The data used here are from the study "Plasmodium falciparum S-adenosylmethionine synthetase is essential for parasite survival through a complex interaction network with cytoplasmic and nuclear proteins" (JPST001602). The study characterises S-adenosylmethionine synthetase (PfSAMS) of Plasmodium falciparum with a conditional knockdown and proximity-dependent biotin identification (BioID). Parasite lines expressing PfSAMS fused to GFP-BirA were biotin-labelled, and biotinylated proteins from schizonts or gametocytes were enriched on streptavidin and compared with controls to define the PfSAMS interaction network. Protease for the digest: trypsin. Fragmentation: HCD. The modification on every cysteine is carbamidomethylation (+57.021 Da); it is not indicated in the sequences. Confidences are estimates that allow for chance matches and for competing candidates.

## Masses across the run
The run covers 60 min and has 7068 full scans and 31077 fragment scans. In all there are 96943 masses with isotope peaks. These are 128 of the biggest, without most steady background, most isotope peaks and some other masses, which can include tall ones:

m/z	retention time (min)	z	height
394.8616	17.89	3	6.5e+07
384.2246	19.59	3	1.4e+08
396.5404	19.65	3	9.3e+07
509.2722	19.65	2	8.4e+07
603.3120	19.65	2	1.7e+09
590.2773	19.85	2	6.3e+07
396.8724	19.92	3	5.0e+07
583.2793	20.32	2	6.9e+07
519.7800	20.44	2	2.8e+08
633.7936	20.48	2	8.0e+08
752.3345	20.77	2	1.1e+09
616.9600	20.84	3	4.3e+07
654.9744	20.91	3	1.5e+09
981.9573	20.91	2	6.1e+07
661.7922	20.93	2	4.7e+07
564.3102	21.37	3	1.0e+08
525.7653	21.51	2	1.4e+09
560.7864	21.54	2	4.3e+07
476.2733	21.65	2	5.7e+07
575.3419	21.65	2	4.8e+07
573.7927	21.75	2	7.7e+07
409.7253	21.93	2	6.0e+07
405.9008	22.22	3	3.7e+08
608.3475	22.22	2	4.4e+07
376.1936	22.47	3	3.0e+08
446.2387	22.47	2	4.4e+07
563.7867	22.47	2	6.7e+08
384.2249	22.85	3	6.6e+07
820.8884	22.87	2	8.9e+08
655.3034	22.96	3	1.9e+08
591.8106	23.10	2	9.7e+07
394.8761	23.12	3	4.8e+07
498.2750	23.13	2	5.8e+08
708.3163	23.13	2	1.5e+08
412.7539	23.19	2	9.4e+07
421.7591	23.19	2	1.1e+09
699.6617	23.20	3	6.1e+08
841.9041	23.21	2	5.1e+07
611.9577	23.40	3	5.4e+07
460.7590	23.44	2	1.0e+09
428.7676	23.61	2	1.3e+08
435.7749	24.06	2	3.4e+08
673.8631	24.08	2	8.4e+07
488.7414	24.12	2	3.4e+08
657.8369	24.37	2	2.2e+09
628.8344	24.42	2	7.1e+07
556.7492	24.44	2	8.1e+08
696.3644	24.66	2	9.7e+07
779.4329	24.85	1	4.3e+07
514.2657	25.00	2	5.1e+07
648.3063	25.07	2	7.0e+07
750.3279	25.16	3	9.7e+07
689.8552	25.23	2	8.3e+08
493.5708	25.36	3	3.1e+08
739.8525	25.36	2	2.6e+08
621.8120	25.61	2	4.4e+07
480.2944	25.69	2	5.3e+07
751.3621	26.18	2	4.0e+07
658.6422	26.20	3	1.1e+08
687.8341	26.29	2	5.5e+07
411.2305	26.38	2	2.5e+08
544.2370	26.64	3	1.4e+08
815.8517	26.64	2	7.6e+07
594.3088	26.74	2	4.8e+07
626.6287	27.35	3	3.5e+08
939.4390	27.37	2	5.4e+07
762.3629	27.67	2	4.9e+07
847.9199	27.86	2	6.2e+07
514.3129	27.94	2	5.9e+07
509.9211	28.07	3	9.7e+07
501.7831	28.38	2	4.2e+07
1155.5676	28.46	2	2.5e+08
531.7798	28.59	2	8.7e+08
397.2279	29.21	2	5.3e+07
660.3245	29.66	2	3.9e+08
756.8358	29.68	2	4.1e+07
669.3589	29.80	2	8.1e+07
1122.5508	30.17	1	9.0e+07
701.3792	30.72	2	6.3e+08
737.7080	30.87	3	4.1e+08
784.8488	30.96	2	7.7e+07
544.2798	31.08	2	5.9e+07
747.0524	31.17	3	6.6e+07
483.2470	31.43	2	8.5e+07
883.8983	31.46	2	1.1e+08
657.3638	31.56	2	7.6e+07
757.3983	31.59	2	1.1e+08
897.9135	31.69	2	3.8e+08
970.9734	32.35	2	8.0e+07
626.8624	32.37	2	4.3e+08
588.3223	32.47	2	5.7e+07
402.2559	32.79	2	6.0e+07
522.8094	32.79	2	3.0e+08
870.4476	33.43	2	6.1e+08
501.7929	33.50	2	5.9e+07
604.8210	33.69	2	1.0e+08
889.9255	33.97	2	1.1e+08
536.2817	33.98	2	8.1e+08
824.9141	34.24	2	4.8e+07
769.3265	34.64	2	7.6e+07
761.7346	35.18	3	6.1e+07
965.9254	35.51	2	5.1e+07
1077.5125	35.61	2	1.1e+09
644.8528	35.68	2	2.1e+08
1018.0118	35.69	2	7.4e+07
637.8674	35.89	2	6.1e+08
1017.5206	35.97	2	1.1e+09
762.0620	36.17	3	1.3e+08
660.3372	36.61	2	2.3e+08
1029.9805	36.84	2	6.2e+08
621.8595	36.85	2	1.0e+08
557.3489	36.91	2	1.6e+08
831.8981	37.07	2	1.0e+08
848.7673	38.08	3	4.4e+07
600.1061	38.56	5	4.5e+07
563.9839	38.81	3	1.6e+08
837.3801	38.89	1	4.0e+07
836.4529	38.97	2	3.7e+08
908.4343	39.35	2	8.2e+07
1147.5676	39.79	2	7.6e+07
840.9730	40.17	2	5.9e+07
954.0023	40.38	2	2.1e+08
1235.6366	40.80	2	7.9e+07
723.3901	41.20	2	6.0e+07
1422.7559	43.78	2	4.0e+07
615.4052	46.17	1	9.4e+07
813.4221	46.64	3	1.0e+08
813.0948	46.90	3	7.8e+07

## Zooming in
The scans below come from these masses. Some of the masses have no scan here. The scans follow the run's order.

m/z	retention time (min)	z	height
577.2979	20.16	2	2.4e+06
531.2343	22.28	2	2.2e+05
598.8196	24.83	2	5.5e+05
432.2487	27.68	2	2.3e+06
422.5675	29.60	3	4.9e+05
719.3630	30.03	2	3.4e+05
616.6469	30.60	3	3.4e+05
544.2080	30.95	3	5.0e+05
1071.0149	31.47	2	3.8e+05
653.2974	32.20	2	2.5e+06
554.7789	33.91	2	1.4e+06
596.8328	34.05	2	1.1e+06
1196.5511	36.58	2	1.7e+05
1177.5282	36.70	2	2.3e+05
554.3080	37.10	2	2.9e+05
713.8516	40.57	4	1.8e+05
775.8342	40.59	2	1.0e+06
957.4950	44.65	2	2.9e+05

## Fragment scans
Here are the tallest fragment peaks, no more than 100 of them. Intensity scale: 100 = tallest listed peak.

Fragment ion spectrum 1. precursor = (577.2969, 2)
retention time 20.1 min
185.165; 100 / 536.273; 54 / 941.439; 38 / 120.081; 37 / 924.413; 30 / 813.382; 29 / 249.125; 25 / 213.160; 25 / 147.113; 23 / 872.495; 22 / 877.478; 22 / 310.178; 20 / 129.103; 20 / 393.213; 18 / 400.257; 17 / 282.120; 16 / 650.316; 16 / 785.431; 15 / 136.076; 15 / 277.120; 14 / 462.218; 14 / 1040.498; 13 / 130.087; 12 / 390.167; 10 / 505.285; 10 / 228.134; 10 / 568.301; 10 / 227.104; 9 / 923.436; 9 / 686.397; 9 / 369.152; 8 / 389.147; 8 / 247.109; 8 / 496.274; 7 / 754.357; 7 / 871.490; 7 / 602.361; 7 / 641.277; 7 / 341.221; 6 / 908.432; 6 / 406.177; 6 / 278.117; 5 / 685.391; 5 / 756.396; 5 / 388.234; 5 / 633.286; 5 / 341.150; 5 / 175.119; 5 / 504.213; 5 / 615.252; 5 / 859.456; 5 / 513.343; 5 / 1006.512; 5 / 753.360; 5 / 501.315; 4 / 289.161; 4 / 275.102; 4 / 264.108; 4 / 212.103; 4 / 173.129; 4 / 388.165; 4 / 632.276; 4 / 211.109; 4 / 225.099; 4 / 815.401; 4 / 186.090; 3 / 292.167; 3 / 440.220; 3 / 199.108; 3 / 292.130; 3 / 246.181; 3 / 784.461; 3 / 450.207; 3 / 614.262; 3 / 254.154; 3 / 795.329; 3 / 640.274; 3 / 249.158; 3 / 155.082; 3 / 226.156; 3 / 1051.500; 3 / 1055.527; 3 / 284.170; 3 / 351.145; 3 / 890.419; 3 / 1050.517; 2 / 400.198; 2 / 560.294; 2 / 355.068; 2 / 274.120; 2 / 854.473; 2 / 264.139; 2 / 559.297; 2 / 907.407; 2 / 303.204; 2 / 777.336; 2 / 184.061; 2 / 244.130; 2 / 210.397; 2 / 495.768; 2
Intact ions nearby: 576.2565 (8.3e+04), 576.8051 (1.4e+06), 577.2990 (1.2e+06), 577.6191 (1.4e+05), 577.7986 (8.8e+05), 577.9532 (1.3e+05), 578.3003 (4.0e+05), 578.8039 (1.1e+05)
Fragment assignments:
y1 +K	147.113
y2 +Y	310.178
y4 +PE	536.273
y5 +N	650.316
y6 +Y	813.382
y7 +Q	941.439
y8 +V	1040.498
b2 +IV	213.160
b3 +Q	341.221
y1-H2O	129.103
y1-NH3	130.087
y2-H2O	292.167
y5-NH3	633.286
y7-H2O	923.436
y7-NH3	924.413
y7-H2O++	462.218
a2	185.165
int(PE-CO)	199.108
int(NP)	212.103
int(PE)	227.104
int(VQ)	228.134
int(QY)	292.130
int(PEY)	390.167
int(YNPE)	504.213
imm(Y)	136.076
Putative IDs:
- IVQYNPEYK [fairly confident, 90%]

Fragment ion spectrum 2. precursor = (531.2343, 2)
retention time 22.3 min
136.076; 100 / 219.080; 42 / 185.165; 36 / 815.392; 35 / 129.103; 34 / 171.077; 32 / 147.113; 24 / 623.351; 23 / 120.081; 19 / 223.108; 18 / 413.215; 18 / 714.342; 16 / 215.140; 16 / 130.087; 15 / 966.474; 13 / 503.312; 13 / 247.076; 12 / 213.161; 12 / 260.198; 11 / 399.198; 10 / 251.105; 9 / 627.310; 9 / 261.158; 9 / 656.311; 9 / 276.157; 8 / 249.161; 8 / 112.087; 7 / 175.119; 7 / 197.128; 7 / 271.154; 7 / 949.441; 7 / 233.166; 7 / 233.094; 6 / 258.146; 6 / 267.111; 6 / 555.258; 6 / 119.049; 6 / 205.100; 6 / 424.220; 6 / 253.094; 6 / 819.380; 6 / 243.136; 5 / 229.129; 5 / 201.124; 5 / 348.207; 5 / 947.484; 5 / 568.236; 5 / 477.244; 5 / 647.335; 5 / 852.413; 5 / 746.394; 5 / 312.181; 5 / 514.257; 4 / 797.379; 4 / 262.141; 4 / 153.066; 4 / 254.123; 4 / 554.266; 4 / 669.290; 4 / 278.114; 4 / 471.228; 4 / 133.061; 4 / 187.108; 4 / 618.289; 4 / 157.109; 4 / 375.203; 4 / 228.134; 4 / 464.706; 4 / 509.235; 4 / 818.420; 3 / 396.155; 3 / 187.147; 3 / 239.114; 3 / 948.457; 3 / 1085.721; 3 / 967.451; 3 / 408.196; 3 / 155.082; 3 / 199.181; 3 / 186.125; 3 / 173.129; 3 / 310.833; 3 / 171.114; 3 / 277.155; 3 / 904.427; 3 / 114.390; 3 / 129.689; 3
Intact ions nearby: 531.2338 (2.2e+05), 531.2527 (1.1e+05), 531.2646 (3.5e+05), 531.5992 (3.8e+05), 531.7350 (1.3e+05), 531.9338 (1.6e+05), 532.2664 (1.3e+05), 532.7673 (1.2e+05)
Fragment assignments:
y1 +K	147.113
y2 +D	262.141
y3 +H	399.198
y5 +LD	627.310
y6 +S	714.342
y7 +T	815.392
y7++	408.196
b2 +DM	247.076
y1-H2O	129.103
y1-NH3	130.087
y7-H2O	797.379
y8-H2O++	464.706
a2	219.080
Putative IDs:
- DMTSLDHDK [confident, 99%]

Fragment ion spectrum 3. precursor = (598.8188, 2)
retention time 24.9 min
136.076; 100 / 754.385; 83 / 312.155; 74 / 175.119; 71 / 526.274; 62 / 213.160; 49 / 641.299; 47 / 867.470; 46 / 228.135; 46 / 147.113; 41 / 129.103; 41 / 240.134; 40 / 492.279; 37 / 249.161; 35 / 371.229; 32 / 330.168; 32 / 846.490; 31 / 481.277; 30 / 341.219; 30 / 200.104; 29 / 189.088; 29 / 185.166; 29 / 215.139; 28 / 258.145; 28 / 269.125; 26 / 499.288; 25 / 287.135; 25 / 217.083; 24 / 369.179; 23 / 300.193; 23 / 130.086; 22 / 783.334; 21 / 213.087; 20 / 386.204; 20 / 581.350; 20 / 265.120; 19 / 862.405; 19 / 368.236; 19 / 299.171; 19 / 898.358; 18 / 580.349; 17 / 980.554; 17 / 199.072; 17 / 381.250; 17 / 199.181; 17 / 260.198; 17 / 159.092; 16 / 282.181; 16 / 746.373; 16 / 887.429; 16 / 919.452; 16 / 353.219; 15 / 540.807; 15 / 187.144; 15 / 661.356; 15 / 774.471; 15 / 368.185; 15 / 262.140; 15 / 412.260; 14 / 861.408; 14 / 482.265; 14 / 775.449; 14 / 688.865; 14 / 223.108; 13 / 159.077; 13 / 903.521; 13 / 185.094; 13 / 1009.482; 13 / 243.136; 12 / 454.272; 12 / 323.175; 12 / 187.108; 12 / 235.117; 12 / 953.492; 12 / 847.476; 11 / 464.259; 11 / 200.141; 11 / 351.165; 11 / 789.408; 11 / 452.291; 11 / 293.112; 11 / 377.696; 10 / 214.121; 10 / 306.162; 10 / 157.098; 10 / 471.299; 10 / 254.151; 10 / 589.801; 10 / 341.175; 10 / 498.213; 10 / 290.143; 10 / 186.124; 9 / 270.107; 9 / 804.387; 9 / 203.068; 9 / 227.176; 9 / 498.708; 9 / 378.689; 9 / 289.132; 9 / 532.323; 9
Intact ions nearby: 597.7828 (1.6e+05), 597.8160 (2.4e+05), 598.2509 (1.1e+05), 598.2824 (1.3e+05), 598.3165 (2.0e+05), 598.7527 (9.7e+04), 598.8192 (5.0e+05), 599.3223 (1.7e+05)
Fragment assignments:
y1 +R	175.119
y2 +D	290.143
y4 +HV	526.274
y5 +D	641.299
y6 +I	754.385
y6++	377.696
y7 +I	867.470
y8 +L	980.554
b2 +DT	217.083
b3 +L	330.168
y6-NH3++	369.179
y8-NH3++	482.265
b2-H2O	199.072
b3-H2O	312.155
a2	189.088
Putative IDs:
- DTLIIDHVDR [confident, 99%]

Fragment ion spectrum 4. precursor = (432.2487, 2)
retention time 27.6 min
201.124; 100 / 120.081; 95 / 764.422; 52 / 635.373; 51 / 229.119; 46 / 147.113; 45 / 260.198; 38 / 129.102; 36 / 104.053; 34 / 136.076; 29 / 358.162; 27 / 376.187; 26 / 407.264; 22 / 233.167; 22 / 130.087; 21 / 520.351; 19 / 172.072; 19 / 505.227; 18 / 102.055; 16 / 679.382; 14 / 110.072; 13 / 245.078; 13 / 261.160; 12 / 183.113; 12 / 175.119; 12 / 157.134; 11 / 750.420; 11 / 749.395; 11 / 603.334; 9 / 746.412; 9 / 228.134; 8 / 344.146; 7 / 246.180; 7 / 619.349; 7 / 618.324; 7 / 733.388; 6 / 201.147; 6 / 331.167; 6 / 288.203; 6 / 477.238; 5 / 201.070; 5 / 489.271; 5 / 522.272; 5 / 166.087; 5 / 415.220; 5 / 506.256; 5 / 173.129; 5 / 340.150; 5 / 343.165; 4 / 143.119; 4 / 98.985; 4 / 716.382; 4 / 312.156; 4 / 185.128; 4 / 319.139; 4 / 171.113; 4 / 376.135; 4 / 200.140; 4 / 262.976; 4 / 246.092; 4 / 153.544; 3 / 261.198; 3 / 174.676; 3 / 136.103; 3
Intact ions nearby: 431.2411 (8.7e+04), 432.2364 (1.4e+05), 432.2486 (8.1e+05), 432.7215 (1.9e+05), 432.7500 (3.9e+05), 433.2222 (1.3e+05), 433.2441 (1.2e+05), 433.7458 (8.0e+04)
Fragment assignments:
y1 +K	147.113
y2 +I	260.198
y3 +F	407.264
y4 +I	520.351
y5 +D	635.373
y6 +E	764.422
b2 +VE	229.119
b3 +D	344.146
y1-H2O	129.102
y1-NH3	130.087
y6-H2O	746.412
a2	201.124
int(IF-CO)	233.167
int(ED)	245.078
int(IF)	261.160
int(EDI-H2O)	340.150
int(EDI)	358.162
int(DIF)	376.187
int(DIFI)	489.271
int(EDIF)	505.227
imm(E)	102.055
imm(F)	120.081
Putative IDs:
- VEDIFIK [confident, 99%]

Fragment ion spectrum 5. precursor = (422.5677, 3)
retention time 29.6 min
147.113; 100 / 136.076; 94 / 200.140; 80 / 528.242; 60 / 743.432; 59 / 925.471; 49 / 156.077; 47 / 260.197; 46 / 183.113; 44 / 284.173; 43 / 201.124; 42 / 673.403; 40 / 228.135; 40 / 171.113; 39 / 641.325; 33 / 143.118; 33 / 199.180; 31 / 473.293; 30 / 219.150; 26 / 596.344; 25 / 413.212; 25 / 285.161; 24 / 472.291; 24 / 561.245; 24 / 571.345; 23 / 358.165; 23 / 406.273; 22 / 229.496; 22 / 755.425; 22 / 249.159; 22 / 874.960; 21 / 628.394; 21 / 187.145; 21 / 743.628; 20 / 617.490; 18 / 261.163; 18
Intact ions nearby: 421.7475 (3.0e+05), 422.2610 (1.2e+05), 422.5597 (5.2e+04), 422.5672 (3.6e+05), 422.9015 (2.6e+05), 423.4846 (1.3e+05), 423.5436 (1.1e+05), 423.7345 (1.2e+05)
Fragment assignments:
y1 +K	147.113
y2 +H	284.173
y3 +E	413.212
y4 +D	528.242
y5 +I	641.325
y8 +GNL	925.471
b2 +IN	228.135
a2	200.140
Putative IDs:
- INLGNLIDEHK [confident, 99%]

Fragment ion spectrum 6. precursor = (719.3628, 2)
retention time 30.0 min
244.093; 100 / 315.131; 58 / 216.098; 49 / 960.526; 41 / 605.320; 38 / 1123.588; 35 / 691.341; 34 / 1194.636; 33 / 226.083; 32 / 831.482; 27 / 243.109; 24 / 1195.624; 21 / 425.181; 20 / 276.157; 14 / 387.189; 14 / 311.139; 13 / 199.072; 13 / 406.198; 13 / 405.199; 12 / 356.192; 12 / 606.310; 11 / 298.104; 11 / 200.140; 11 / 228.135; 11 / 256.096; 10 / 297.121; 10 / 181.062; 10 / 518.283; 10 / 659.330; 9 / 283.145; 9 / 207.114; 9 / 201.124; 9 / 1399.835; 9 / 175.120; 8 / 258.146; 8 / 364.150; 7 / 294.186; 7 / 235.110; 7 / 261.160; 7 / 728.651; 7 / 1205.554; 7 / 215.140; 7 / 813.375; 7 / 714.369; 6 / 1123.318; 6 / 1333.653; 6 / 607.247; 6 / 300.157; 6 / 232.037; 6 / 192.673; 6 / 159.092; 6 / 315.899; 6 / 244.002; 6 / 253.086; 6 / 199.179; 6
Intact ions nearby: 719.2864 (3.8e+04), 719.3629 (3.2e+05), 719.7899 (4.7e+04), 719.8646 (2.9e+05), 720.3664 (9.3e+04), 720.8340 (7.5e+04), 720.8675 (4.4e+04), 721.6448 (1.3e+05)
Fragment assignments:
y2 +EK	276.157
y3 +E	405.199
y4 +I	518.283
y5 +S	605.320
y7 +II	831.482
y8 +E	960.526
y9 +Y	1123.588
y10 +A	1194.636
b2 +NE	244.093
b3 +A	315.131
y2-H2O	258.146
y3-H2O	387.189
b2-H2O	226.083
b3-H2O	297.121
b3-NH3	298.104
a2	216.098
int(IS)	201.124
int(AY-CO)	207.114
int(AY)	235.110
int(EAY)	364.150
int(YEI)	406.198
Putative IDs:
- NEAYEIISIEEK [confident, 99%]

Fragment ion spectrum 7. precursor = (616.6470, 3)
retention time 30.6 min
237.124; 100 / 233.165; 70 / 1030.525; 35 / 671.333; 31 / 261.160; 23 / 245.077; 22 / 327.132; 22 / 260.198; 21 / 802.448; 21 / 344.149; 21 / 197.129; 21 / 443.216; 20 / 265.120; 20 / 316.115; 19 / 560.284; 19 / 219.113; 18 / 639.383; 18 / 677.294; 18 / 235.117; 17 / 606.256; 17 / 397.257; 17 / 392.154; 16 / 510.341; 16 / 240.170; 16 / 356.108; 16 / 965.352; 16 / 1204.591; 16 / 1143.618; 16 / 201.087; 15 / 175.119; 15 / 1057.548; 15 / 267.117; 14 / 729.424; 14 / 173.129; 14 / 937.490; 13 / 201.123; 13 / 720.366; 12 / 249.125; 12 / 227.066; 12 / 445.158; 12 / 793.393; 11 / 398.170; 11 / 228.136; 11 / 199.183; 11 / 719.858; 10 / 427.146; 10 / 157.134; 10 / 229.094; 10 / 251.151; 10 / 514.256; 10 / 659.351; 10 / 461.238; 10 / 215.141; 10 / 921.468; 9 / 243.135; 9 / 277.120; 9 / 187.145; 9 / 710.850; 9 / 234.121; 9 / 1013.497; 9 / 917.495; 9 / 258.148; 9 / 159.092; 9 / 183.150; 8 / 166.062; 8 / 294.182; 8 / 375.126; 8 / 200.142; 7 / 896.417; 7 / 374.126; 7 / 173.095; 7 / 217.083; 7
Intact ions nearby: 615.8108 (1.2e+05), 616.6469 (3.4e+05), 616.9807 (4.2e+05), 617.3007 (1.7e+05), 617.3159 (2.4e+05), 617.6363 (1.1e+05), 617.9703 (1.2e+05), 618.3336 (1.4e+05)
Fragment assignments:
y2 +IK	260.198
y3 +H	397.257
y4 +L	510.341
y5 +E	639.383
y6 +Y	802.448
y8 +NN	1030.525
y9 +I	1143.618
b2 +IF	261.160
a2	233.165
int(DEA)	316.115
int(NNY)	392.154
int(EDEA)	445.158
Putative IDs:
- IFEDEAINNYELHIK [confident, 99%]

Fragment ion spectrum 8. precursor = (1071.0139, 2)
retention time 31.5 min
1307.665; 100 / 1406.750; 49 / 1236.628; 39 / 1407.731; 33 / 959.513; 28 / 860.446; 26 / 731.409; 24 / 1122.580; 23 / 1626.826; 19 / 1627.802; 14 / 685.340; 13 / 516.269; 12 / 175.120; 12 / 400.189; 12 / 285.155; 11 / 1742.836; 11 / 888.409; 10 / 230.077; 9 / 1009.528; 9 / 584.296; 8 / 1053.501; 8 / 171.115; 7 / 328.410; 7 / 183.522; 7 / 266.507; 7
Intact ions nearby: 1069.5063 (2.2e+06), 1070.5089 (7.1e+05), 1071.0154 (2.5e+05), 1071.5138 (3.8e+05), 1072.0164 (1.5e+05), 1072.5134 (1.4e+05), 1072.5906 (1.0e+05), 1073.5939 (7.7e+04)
Fragment assignments:
y1 +R	175.120
y6	731.409
y7 +E	860.446
y8 +V	959.513
y9 +Y	1122.580
y10 +N	1236.628
y11 +A	1307.665
y12 +V	1406.750
y14 +GY	1626.826
b2 +GI	171.115
b3 +N	285.155
b4 +D	400.189
int(ND)	230.077
Putative IDs:
- GINDDGYVANYVESEQIVR [confident, 99%]

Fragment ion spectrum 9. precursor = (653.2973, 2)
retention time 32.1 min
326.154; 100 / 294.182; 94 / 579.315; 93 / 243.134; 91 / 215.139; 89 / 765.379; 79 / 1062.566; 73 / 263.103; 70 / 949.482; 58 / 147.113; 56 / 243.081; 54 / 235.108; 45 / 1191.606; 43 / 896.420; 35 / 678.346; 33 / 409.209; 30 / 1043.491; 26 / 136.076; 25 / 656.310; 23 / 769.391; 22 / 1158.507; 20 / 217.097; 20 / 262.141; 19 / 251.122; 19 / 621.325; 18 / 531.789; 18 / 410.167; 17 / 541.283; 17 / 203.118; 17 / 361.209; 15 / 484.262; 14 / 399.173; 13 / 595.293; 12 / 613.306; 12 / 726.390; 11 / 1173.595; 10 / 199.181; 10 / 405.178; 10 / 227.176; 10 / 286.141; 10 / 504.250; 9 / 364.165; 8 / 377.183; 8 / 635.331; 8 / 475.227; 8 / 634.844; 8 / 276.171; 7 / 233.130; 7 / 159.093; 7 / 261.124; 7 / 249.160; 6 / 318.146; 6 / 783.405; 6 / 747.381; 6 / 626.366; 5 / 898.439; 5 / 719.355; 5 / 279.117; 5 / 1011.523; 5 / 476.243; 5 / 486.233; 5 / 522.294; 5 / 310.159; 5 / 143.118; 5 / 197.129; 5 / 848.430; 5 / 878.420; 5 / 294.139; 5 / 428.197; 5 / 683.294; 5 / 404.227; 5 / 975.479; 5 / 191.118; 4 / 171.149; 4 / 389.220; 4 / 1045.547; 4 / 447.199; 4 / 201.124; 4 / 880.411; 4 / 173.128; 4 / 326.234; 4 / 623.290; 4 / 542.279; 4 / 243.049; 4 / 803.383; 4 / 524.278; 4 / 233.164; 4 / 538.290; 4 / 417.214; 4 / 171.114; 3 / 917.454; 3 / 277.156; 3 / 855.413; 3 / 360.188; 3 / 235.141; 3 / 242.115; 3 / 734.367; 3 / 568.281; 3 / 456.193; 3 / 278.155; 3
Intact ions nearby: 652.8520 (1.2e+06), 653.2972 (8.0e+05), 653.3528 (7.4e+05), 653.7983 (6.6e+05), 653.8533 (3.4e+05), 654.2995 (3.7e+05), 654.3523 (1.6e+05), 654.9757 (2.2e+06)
Fragment assignments:
y1 +K	147.113
y2 +D	262.141
y3 +V	361.209
y4 +Y	524.278
y5 +P	621.325
y6 +G	678.346
y7 +S	765.379
y8 +M	896.420
y9 +F	1043.491
y10 +D	1158.507
b2 +FD	263.103
b3 +F	410.167
a2	235.108
int(SGP)	242.115
int(GPY)	318.146
int(SGPY)	405.178
int(GPYV)	417.214
imm(Y)	136.076
Putative IDs:
- FDFMSGPYVDK [confident, 99%]

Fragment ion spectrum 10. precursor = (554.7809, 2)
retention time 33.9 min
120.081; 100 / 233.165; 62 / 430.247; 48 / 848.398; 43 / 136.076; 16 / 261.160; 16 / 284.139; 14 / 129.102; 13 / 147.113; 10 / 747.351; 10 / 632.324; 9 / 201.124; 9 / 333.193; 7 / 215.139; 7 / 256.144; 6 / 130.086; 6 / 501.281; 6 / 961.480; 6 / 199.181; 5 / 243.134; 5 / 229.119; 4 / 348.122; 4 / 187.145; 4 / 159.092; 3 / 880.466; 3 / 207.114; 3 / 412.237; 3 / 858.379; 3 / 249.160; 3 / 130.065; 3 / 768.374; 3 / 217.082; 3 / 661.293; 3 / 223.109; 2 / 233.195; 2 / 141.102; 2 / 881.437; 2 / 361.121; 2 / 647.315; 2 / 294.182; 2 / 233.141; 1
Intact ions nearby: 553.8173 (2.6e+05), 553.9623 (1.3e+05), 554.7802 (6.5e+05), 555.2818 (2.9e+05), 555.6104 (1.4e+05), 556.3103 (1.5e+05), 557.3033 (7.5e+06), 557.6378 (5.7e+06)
Fragment assignments:
y1 +K	147.113
y2 +W	333.193
y3 +P	430.247
y4 +A	501.281
y5 +M	632.324
y6 +D	747.351
y7 +T	848.398
y8 +L	961.480
b2 +FL	261.160
y1-H2O	129.102
y1-NH3	130.086
y3-H2O	412.237
a2	233.165
int(LT-CO)	187.145
int(LT)	215.139
int(TD)	217.082
int(PW-CO)	256.144
int(PW)	284.139
int(TDM)	348.122
imm(F)	120.081
imm(W)	159.092
Putative IDs:
- FLTDMAPWK [confident, 99%]

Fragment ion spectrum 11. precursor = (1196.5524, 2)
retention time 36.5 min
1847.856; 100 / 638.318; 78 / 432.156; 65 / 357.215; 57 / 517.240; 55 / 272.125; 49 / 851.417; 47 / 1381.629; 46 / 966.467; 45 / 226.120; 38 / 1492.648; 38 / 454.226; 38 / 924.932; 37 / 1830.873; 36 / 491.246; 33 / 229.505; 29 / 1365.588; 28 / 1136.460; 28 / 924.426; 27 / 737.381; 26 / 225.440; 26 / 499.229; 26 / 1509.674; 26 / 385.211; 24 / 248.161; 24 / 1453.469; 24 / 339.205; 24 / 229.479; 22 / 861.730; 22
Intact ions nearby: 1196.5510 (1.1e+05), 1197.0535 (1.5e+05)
Fragment assignments:
y2 +TK	248.161
y4 +EN	491.246
y5 +F	638.318
y6 +V	737.381
y7 +N	851.417
y8 +D	966.467
y11 +NDW	1381.629
y12 +Q	1509.674
y15 +PQL	1847.856
y15++	924.426
b3 +VGD	272.125
b4 +I	385.211
y12-NH3	1492.648
a4	357.215
int(PQ)	226.120
int(PQL)	339.205
y15++ isotope	924.932
Putative IDs:
- VGDICPQLQNDWDNVFENTK [confident, 99%]

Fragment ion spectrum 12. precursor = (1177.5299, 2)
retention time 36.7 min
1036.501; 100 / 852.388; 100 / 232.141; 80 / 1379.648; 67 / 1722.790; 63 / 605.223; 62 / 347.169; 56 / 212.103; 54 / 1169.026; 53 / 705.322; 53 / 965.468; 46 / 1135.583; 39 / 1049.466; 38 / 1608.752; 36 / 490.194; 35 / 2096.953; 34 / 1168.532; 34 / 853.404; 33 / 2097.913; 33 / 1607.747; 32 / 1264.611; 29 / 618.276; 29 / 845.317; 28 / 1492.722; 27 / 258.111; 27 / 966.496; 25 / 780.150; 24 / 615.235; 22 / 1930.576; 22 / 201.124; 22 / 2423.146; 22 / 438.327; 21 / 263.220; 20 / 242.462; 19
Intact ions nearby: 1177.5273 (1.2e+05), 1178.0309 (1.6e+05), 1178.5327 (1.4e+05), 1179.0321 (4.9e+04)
Fragment assignments:
y2 +GR	232.141
y3 +D	347.169
y6 +GVD	618.276
y7 +S	705.322
y8 +F	852.388
y9 +L	965.468
y10 +A	1036.501
y11 +V	1135.583
y12 +E	1264.611
y13 +D	1379.648
y14 +I	1492.722
y15 +D	1607.747
y16 +D	1722.790
y19 +PNY	2096.953
b2 +QE	258.111
b5-NH3	615.235
prec-H2O++	1168.532
prec-NH3++	1169.026
int(PN)	212.103
int(PNYD)	490.194
int(PNYDD)	605.223
y15 isotope	1608.752
Putative IDs:
- QEPNYDDIDEVALFSGVDDGR [confident, 99%]

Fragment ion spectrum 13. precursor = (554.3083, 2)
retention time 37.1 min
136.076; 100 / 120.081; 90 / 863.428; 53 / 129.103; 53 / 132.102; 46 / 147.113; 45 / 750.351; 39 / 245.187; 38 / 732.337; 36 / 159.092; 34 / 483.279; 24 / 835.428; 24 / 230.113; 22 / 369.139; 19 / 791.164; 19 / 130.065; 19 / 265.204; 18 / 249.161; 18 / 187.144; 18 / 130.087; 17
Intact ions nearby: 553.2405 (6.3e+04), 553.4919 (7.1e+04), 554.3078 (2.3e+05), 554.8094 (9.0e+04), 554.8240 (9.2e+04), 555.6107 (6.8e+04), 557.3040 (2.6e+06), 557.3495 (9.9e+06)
Fragment assignments:
y1 +L	132.102
y2 +L	245.187
b7	750.351
b8 +L	863.428
b7-H2O	732.337
a8	835.428
imm(F)	120.081
Putative IDs:
- KASNDFSLLL [fairly confident, 90%]

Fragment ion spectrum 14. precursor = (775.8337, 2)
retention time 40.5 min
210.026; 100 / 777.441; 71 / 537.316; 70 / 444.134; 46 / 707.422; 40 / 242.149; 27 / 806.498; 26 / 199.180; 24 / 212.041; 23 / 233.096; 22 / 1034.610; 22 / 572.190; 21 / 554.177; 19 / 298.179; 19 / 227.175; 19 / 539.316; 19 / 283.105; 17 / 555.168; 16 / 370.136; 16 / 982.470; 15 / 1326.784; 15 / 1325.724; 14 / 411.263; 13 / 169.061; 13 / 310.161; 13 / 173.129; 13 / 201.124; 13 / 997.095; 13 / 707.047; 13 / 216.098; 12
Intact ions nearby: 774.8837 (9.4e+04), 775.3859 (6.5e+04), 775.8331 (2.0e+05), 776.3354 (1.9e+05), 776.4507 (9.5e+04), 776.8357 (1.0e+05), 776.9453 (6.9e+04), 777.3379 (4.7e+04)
Fragment assignments: no ion series assigned
Putative IDs: no confident match

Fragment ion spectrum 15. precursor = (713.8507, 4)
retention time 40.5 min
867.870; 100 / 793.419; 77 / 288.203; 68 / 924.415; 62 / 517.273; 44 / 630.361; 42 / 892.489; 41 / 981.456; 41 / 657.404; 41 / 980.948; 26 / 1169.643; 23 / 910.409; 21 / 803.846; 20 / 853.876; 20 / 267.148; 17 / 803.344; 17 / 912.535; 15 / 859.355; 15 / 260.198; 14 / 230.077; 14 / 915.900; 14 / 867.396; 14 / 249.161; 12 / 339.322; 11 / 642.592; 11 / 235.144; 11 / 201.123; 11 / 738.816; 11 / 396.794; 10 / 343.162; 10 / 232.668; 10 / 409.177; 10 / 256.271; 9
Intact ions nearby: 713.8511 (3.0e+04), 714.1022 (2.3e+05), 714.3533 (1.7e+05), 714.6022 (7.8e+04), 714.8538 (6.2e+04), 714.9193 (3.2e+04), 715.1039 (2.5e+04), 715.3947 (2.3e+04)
Fragment assignments:
y2 +IR	288.203
y4 +ND	517.273
y5 +L	630.361
y6 +Y	793.419
y7 +V	892.489
b2 +NN(+0.98)	230.077
b8	867.396
b13++	738.816
b14++ +E	803.344
b15++ +E	867.870
b17++ +IL	980.948
b15-NH3++	859.355
b16-NH3++	915.900
int(TV)	201.123
int(LND)	343.162
b14++ isotope	803.846
b17++ isotope	981.456
Putative IDs:
- NN(+0.98)NTVSHVIEDHDEEILVYLNDIR [tentative, 50%]
- N(+0.98)NNTVSHVIEDHDEEILVYLNDIR [doubtful, 35%]

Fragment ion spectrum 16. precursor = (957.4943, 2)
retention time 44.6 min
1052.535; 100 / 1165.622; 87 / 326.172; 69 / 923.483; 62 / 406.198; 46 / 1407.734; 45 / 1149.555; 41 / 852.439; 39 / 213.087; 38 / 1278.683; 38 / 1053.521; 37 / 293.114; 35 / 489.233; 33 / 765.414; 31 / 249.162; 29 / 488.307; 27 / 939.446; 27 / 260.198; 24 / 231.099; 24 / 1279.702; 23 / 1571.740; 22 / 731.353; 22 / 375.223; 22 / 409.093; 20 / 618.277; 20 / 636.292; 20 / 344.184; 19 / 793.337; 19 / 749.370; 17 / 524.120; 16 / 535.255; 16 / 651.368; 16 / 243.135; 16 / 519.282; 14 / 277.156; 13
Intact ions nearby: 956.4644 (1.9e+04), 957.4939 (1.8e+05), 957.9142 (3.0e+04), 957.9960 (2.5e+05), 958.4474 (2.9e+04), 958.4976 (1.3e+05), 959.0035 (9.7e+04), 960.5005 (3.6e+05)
Fragment assignments:
y2 +IK	260.198
y3 +D	375.223
y4 +L	488.307
y5 +Y	651.368
y6 +N	765.414
y7 +S	852.439
y8 +A	923.483
y9 +E	1052.535
y10 +I	1165.622
y11 +L	1278.683
y12 +E	1407.734
b2 +ET	231.099
b3 +L	344.184
b5 +YE	636.292
b6 +L	749.370
b10	1149.555
b2-H2O	213.087
b3-H2O	326.172
b4-H2O	489.233
b5-H2O	618.277
b6-H2O	731.353
int(EL)	243.135
int(LY-CO)	249.162
int(LY)	277.156
int(YE)	293.114
int(LYE)	406.198
int(LYEL)	519.282
Putative IDs:
- ETLYELIEASNYLDIK [confident, 99%]

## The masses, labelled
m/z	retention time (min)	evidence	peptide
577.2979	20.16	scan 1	IVQYNPEYK
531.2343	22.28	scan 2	DMTSLDHDK
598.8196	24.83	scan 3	DTLIIDHVDR
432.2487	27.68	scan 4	VEDIFIK
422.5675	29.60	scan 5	INLGNLIDEHK
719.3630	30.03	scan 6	NEAYEIISIEEK
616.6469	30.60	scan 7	IFEDEAINNYELHIK
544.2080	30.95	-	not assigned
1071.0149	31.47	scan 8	GINDDGYVANYVESEQIVR
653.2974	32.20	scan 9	FDFMSGPYVDK
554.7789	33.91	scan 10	FLTDMAPWK
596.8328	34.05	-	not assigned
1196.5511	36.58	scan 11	VGDICPQLQNDWDNVFENTK
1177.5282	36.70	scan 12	QEPNYDDIDEVALFSGVDDGR
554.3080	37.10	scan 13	KASNDFSLLL
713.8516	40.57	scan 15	NN(+0.98)NTVSHVIEDHDEEILVYLNDIR (site uncertain)
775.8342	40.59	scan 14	not assigned
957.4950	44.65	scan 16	ETLYELIEASNYLDIK